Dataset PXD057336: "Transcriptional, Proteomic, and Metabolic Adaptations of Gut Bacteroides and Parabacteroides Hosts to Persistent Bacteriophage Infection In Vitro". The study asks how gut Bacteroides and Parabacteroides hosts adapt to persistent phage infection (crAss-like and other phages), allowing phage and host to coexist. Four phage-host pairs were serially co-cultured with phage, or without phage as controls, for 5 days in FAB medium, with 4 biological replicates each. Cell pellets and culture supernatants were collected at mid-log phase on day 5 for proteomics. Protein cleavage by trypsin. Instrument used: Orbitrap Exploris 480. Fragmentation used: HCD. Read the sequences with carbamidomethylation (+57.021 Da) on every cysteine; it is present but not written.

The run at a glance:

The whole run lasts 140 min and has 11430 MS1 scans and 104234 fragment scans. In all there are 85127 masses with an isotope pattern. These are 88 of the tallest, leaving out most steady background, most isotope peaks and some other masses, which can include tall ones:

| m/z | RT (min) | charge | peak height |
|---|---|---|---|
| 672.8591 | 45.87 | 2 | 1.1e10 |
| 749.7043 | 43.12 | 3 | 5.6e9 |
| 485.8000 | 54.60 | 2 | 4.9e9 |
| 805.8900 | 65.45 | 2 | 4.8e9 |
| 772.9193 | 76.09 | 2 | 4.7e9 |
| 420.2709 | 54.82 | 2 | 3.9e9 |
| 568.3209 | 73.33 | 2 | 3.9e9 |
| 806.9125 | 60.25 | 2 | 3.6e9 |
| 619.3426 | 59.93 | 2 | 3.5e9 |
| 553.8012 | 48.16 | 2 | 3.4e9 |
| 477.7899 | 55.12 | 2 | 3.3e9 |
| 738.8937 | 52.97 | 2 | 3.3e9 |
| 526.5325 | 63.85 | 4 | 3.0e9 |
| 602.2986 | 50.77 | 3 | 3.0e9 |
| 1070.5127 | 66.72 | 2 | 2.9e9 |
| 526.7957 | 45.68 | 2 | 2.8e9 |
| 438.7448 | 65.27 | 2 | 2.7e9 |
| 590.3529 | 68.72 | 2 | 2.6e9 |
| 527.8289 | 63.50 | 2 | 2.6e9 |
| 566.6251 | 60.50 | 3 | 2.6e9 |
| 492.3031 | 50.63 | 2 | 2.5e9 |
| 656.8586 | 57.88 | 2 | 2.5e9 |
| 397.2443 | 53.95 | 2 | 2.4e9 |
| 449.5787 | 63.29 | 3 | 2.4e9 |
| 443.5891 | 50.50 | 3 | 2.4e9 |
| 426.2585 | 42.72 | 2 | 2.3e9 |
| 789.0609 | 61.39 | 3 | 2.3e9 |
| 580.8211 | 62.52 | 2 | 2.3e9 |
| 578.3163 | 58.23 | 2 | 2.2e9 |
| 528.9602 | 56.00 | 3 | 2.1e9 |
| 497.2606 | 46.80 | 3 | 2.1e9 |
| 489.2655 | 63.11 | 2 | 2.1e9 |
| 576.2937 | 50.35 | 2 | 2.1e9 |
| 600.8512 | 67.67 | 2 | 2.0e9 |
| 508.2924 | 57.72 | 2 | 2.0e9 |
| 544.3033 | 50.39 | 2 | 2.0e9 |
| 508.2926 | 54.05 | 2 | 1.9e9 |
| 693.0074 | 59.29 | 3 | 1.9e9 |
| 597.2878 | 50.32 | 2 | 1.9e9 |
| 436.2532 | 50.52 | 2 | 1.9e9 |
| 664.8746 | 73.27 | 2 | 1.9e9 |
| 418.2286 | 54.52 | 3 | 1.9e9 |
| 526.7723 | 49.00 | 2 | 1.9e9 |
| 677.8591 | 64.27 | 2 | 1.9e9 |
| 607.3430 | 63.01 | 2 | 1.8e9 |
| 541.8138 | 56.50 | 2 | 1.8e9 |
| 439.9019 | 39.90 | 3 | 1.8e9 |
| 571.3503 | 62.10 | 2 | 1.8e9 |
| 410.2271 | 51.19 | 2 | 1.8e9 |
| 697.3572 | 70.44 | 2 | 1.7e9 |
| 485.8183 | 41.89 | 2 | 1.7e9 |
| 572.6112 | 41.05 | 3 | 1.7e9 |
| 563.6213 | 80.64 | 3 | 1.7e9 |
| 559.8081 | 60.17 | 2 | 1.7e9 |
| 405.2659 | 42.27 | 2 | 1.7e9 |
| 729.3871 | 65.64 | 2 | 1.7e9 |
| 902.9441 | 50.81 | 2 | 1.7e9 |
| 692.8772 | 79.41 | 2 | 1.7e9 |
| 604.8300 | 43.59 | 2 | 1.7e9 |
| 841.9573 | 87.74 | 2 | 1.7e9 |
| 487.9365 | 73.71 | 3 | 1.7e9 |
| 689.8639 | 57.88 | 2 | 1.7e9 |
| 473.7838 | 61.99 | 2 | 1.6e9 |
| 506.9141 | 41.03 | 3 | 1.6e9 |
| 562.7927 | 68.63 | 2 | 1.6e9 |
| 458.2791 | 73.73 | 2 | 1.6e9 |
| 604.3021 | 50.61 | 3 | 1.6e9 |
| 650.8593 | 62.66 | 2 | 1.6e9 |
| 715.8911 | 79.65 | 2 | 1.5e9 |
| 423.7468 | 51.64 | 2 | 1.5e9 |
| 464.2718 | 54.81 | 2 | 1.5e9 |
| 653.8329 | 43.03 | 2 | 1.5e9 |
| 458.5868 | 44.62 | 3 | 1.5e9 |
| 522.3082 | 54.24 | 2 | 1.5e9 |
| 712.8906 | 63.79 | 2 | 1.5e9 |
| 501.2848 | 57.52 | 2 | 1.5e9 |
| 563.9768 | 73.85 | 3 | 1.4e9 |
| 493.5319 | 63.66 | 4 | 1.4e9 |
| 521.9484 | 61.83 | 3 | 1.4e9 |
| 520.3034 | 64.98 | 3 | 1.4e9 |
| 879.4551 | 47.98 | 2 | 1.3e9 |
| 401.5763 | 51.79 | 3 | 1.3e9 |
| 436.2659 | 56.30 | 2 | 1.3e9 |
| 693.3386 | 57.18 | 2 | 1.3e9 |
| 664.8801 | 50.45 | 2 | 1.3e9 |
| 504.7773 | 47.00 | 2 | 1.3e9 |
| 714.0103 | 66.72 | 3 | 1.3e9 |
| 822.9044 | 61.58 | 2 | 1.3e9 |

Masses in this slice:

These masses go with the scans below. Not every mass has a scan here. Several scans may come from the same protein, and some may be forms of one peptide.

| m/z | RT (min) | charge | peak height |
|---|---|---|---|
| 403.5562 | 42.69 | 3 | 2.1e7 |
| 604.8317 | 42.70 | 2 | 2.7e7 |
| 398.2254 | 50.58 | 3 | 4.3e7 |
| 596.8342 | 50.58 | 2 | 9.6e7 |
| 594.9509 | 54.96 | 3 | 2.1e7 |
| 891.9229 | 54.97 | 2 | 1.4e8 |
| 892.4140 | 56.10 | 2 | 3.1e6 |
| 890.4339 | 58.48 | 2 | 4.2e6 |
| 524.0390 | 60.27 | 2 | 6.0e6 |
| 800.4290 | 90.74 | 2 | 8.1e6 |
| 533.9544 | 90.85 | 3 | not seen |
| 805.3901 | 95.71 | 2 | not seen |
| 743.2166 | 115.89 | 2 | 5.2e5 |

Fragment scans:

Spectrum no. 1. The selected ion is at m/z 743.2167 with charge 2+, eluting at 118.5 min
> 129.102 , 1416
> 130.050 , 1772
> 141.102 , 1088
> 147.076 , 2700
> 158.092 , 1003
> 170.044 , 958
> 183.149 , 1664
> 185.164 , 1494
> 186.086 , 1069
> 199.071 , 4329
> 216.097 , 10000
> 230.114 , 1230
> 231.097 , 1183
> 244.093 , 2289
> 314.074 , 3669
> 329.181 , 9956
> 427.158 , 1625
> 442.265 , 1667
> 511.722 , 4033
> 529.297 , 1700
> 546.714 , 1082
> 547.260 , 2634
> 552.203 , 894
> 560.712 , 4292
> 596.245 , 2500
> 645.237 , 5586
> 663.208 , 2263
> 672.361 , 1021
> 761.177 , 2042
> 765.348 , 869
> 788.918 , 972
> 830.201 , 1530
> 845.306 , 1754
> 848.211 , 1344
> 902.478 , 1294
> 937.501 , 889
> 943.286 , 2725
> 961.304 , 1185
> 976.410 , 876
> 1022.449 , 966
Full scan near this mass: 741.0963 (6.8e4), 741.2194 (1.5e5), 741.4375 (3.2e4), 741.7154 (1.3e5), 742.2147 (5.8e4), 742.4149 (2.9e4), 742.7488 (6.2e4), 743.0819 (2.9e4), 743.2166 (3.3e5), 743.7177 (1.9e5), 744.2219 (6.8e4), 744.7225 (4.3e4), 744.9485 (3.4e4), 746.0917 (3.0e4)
Ion assignments: none
Suggested sequence: unassigned

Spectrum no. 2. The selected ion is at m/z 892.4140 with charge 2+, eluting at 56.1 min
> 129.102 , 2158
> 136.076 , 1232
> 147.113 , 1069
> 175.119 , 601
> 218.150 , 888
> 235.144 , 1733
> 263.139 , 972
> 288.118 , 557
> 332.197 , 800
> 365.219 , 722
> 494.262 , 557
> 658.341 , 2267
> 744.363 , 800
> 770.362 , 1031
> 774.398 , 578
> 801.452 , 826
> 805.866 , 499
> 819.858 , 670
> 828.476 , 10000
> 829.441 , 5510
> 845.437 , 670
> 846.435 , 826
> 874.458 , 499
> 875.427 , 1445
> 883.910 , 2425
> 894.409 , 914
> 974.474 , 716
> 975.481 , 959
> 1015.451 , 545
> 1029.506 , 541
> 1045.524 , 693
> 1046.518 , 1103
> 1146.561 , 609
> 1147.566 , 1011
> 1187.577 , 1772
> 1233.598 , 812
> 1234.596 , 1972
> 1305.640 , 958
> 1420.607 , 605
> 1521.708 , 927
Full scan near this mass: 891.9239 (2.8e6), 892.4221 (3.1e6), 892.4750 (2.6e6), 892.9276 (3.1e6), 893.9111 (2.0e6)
Ion assignments: none
Suggested sequence: none found

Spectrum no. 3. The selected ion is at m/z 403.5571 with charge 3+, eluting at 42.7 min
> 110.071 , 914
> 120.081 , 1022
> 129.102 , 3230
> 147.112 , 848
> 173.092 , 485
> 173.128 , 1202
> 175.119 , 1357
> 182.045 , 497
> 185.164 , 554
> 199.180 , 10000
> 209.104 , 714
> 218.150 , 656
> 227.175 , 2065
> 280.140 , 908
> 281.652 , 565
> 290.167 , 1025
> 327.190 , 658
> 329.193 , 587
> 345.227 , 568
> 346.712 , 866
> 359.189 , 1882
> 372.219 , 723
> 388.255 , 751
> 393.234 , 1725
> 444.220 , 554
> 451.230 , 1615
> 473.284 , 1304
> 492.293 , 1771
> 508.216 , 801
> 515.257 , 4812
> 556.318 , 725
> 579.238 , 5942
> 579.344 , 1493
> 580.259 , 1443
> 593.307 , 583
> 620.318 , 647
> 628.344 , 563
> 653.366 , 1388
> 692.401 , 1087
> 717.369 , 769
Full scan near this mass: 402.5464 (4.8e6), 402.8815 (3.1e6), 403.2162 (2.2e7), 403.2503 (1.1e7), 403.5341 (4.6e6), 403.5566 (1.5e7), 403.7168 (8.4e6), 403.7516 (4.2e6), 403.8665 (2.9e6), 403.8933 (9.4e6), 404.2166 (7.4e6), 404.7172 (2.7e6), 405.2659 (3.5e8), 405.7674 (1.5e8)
Ion assignments: 175.119 is y1 +R | 345.227 is y3 +VA | 473.284 is y4 +Q | 620.318 is y5 +M(+15.99) | 717.369 is y6 +P | 359.189 is y6(2+) | 209.104 is b2 +HA | 280.140 is b3 +A | 492.293 is b5 +LV | 556.318 is y5-64 | 327.190 is y6-64(2+) | 110.071 is immonium H
Suggested sequence: HAALVPM(+15.99)QVAR, 0.99
Source protein: Methenyltetrahydrofolate cyclohydrolase (EAJ06_01450, A0A4Q5HLL7, Bacteroides intestinalis)

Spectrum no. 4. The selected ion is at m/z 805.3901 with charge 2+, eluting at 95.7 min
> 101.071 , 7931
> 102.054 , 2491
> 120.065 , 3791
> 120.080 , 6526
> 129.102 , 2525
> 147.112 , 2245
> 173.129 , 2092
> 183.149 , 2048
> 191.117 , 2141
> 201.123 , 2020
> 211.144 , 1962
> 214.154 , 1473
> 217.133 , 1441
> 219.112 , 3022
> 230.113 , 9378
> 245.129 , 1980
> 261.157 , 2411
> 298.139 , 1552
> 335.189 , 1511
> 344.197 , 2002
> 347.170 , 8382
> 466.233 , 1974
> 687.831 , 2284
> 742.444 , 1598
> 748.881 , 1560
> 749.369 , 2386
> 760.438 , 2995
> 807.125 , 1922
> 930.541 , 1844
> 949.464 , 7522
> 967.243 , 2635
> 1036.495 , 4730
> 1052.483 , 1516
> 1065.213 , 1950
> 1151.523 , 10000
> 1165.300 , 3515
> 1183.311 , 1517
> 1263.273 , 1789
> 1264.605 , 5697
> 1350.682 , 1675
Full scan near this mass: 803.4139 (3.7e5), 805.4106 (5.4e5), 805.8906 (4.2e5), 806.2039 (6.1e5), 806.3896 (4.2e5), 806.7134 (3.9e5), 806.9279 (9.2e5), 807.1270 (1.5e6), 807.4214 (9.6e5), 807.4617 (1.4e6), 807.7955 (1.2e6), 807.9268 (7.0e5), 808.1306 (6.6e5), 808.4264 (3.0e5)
Ion assignments: none
Suggested sequence: no confident match

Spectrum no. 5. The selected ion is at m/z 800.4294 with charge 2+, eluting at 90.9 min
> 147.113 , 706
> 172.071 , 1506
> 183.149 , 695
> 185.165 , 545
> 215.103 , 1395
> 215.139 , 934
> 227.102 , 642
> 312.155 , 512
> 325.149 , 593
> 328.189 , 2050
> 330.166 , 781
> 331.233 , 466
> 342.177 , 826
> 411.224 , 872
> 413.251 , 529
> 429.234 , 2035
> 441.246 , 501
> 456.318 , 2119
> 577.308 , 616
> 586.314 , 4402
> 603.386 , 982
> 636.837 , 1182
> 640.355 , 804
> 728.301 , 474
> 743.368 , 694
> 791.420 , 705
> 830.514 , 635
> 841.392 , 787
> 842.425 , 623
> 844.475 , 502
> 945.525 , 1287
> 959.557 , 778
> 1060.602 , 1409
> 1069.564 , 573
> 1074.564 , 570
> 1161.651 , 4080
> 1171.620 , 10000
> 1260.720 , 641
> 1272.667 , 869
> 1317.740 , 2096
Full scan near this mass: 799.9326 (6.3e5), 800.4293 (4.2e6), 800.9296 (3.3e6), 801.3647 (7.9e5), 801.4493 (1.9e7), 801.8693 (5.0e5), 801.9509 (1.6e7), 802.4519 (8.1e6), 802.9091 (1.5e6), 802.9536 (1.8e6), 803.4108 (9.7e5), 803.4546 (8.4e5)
Ion assignments: 147.113 is y1 +K | 331.233 is y3 +LA | 844.475 is y8 | 945.525 is y9 +T | 1074.564 is y10 +E | 1171.620 is y11 +P | 586.314 is y11(2+) | 1272.667 is y12 +T | 636.837 is y12(2+) | 215.103 is b2 +VD | 328.189 is b3 +L | 429.234 is b4 +T | 577.308 is y11-18(2+) | 411.224 is b4-18 | 791.420 is p-18(2+) | 215.139 is LT internal | 227.102 is PE internal | 312.155 is DLT-18 internal | 330.166 is DLT internal
Suggested sequence: VDLTPETDVDAILAK, 0.99
Source protein: Phosphoglucosamine mutase (glmM, A0A414LFX6, Bacteroides intestinalis)

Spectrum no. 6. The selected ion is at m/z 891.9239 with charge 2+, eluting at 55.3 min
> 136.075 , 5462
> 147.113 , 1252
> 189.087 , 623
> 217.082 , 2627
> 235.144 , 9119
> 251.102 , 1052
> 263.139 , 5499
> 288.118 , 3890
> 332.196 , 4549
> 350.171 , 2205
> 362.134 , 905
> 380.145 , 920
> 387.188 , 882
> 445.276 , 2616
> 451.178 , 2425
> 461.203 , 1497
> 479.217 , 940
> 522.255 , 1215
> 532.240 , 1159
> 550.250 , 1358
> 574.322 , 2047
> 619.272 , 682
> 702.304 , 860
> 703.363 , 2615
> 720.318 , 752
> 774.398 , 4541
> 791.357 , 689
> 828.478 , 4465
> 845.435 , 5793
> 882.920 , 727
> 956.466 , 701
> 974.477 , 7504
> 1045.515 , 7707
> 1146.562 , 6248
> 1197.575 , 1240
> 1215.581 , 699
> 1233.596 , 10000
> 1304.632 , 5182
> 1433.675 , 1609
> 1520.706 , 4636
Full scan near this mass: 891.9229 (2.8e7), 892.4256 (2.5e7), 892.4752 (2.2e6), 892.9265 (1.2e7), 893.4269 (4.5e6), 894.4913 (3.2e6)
Ion assignments: 147.113 is y1 +K | 332.196 is y3 +GQ | 445.276 is y4 +I | 574.322 is y5 +E | 703.363 is y6 +E | 774.398 is y7 +A | 845.435 is y8 +A | 974.477 is y9 +E | 1045.515 is y10 +A | 1146.562 is y11 +T | 1233.596 is y12 +S | 1304.632 is y13 +A | 1433.675 is y14 +E | 1520.706 is y15 +S | 263.139 is b2 +VY | 350.171 is b3 +S | 479.217 is b4 +E | 550.250 is b5 +A | 956.466 is y9-18 | 1215.581 is y12-18 | 461.203 is b4-18 | 532.240 is b5-18 | 619.272 is b6-18 | 720.318 is b7-18 | 791.357 is b8-18 | 235.144 is a2 | 522.255 is a5 | 882.920 is p-18(2+) | 189.087 is ST internal | 217.082 is SE internal | 251.102 is YS internal | 288.118 is SEA internal | 362.134 is YSE-18 internal | 380.145 is YSE internal | 136.075 is immonium Y
Suggested sequence: VYSEASTAEAAEEIGQK, 0.99
Source protein: Phosphoglucosamine mutase (glmM, A0A414LFX6, Bacteroides intestinalis)

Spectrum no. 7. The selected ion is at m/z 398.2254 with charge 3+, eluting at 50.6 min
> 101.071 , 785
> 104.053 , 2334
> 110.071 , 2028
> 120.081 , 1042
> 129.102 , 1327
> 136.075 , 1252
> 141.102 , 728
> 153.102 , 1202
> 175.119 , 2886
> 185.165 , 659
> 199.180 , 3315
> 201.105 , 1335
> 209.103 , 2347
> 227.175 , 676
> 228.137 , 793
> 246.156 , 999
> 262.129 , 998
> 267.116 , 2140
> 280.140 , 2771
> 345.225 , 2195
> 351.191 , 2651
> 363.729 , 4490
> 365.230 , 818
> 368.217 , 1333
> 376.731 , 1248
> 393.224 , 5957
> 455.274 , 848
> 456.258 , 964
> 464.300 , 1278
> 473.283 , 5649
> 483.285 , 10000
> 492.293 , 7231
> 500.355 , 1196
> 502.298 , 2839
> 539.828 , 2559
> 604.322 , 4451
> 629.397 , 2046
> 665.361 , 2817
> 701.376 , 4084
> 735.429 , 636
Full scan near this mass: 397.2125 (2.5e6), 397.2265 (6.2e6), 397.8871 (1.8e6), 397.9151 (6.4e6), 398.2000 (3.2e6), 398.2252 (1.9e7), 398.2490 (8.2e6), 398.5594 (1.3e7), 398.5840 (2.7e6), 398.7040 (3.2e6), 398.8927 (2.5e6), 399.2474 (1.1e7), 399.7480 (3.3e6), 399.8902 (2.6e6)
Against scan 3, this peptide measures about 16.00 Da lighter. The peaks in common include scan 3's b2, b3, b5, y1, y3 and y4. Moved by the same mass, divided by the ion's charge: scan 3's y5 to 604.322, y6 to 701.376, y6(2+) to 351.191.
Ion assignments: 175.119 is y1 +R | 246.156 is y2 +A | 345.225 is y3 +V | 473.283 is y4 +Q | 604.322 is y5 +M | 701.376 is y6 +P | 351.191 is y6(2+) | 209.103 is b2 +HA | 280.140 is b3 +A | 393.224 is b4 +L | 492.293 is b5 +V | 455.274 is y4-18 | 456.258 is y4-17 | 262.129 is b3-18 | 365.230 is a4 | 464.300 is a5 | 101.071 is immonium Q | 104.053 is immonium M | 110.071 is immonium H
Suggested sequence: HAALVPMQVAR, 0.99
Source protein: Methenyltetrahydrofolate cyclohydrolase (EAJ06_01450, A0A4Q5HLL7, Bacteroides intestinalis)

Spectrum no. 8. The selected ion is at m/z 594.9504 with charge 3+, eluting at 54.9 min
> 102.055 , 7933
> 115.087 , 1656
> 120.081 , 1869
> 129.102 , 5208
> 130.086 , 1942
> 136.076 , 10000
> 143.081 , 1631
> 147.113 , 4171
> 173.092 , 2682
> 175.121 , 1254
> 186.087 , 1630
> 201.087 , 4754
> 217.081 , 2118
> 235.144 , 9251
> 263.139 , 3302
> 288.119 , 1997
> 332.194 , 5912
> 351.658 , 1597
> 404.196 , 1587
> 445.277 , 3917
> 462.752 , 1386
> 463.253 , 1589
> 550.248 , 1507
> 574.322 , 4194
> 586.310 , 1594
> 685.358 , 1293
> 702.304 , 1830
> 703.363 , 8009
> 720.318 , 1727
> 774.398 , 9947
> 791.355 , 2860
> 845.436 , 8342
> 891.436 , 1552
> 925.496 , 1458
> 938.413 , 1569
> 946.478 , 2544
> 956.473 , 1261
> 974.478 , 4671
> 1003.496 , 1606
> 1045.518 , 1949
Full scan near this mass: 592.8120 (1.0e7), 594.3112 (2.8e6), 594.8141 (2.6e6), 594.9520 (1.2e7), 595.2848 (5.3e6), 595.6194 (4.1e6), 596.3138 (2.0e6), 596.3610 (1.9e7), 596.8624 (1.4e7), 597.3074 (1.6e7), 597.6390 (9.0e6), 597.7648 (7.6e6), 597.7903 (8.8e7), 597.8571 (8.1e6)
Same neutral mass as scan 6, in a different charge state and at about the same time. The peaks in common include scan 6's y3, y4, y5, y6, y7, y8, y9 and y10.
Ion assignments: 147.113 is y1 +K | 332.194 is y3 +GQ | 445.277 is y4 +I | 574.322 is y5 +E | 703.363 is y6 +E | 774.398 is y7 +A | 845.436 is y8 +A | 974.478 is y9 +E | 1045.518 is y10 +A | 263.139 is b2 +VY | 550.248 is b5 +SEA | 938.413 is b9 | 129.102 is y1-18 | 130.086 is y1-17 | 685.358 is y6-18 | 956.473 is y9-18 | 720.318 is b7-18 | 791.355 is b8-18 | 235.144 is a2 | 115.087 is AA-28 internal | 143.081 is AA internal | 173.092 is TA internal | 186.087 is GQ internal | 201.087 is EA internal | 217.081 is SE internal | 288.119 is SEA internal | 102.055 is immonium E | 136.076 is immonium Y
Suggested sequence: VYSEASTAEAAEEIGQK, 0.99
Source protein: Phosphoglucosamine mutase (glmM, A0A414LFX6, Bacteroides intestinalis)

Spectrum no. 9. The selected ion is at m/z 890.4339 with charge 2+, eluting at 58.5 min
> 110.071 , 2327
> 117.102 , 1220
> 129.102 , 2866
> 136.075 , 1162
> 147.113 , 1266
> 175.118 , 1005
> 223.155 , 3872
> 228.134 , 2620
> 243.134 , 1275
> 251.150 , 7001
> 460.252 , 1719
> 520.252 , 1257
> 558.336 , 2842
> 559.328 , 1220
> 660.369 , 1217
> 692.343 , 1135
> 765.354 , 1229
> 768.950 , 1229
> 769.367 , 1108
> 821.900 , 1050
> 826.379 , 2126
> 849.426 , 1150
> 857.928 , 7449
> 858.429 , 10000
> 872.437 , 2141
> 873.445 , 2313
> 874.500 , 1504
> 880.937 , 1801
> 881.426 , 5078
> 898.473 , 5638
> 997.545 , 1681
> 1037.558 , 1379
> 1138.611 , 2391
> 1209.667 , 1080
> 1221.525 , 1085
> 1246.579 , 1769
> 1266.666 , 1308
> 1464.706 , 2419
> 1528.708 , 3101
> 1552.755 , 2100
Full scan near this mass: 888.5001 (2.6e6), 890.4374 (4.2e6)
Ion assignments: 175.118 is y1 +R | 558.336 is y6 | 898.473 is y10 | 997.545 is y11 +V | 1528.708 is y16 | 251.150 is b2 +HL | 520.252 is b5 +GPD | 1221.525 is b12 | 1464.706 is y16-64 | 765.354 is b16-18(2+) | 223.155 is a2 | 857.928 is p-64(2+) | 110.071 is immonium H | 858.429 is p-64(2+) M+1
Suggested sequence: HLGPDM(+15.99)DVPAGDIGVGGR selected as M+1, 0.85
Source protein: Glutamate dehydrogenase (DWX27_17515, A0A3E4KQC1, Bacteroides intestinalis)
Apparently also in the isolation window: VQGNDGATYTLTVAANGK, charge 2, m/z 890.45; its peaks: 147.113 is y1 | 228.134 is b2 | 460.252 is y5 | 660.369 is y7 | 874.500 is y9 | 1037.558 is y10 | 1138.611 is y11 | 1266.666 is y13 | 1552.755 is y16

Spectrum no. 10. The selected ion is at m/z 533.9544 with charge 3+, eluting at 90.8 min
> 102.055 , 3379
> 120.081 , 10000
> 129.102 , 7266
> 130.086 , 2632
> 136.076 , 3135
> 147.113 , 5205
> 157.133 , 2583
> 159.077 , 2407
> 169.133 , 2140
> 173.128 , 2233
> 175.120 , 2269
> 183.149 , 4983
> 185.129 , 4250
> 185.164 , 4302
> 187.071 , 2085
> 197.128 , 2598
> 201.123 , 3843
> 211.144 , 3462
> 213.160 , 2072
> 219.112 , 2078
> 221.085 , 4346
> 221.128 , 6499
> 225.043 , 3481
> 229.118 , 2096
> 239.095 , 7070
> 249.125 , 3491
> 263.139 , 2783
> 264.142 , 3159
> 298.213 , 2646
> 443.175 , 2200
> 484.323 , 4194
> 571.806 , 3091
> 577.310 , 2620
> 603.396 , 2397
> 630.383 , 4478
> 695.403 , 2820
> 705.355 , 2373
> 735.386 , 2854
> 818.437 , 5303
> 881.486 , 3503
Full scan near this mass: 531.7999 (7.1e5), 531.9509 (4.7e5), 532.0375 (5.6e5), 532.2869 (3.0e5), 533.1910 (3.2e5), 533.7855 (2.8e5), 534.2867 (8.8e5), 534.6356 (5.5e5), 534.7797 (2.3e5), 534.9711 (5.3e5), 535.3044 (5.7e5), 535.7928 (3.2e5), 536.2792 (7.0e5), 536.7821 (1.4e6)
Ion assignments: 147.113 is y1 +K | 630.383 is y6 | 129.102 is y1-18 | 130.086 is y1-17 | 201.123 is y2-17 | 577.310 is y11-18(2+) | 102.055 is immonium E
Suggested sequence: VDLTPETDVDAILAK, 0.60
Source protein: Phosphoglucosamine mutase (glmM, A0A414LFX6, Bacteroides intestinalis), if the peptide is right

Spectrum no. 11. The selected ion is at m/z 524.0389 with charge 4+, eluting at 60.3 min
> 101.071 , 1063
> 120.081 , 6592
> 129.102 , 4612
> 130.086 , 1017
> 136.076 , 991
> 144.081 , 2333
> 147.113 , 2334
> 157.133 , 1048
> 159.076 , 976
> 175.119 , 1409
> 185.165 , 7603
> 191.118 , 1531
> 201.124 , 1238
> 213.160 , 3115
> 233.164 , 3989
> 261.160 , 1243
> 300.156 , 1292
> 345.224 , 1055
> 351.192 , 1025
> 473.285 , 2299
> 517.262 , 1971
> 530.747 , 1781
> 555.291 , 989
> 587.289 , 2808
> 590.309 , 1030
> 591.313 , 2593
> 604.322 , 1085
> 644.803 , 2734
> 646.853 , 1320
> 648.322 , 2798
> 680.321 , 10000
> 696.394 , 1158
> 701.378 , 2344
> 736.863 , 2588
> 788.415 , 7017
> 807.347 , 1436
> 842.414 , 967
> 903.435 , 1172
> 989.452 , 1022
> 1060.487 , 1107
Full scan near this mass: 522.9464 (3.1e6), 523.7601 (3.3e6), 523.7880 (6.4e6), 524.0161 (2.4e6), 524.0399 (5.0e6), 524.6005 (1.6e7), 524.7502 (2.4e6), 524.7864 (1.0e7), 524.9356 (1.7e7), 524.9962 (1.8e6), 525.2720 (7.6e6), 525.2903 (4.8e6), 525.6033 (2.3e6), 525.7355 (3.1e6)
Ion assignments: 175.119 is y1 +R | 345.224 is y3 +VA | 473.285 is y4 +Q | 604.322 is y5 +M | 701.378 is y6 +P | 351.192 is y6(2+) | 159.076 is b2 +SA | 590.309 is b12(2+) | 646.853 is b13(2+) +L | 587.289 is y5-17 | 101.071 is immonium Q
Suggested sequence: SAAIQEATKHAALVPMQVAR selected as M+1, 0.90
Source protein: Methenyltetrahydrofolate cyclohydrolase (EAJ06_01450, A0A4Q5HLL7, Bacteroides intestinalis)

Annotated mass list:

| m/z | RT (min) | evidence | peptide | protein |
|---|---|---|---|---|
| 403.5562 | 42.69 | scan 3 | HAALVPM(+15.99)QVAR | Methenyltetrahydrofolate cyclohydrolase (A0A4Q5HLL7) |
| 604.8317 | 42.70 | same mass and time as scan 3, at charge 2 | HAALVPM(+15.99)QVAR | Methenyltetrahydrofolate cyclohydrolase (A0A4Q5HLL7) |
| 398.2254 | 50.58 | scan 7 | HAALVPMQVAR | Methenyltetrahydrofolate cyclohydrolase (A0A4Q5HLL7) |
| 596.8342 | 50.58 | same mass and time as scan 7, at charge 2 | HAALVPMQVAR | Methenyltetrahydrofolate cyclohydrolase (A0A4Q5HLL7) |
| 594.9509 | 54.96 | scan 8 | VYSEASTAEAAEEIGQK | glmM |
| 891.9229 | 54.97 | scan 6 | VYSEASTAEAAEEIGQK | glmM |
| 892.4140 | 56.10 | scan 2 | unknown | - |
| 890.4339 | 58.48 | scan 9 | HLGPDM(+15.99)DVPAGDIGVGGR selected as M+1 | Glutamate dehydrogenase (A0A3E4KQC1) |
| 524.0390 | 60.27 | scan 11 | SAAIQEATKHAALVPMQVAR selected as M+1 | Methenyltetrahydrofolate cyclohydrolase (A0A4Q5HLL7) |
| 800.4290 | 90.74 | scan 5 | VDLTPETDVDAILAK | glmM |
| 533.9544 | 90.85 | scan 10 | VDLTPETDVDAILAK (uncertain) | glmM, if the peptide is right |
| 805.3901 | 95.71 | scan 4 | unknown | - |
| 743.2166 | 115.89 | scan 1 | unknown | - |

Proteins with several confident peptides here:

- Scans 3, 7 and 11: 2 peptides of Methenyltetrahydrofolate cyclohydrolase (EAJ06_01450, A0A4Q5HLL7, Bacteroides intestinalis). These scans cover residues 104-123 of its 209 residues.
- Scans 5, 6 and 8: 2 peptides of Phosphoglucosamine mutase (glmM, A0A414LFX6, Bacteroides intestinalis). These scans cover residues 384-398 and 436-452 of its 462 residues. Scan 10 may belong here too.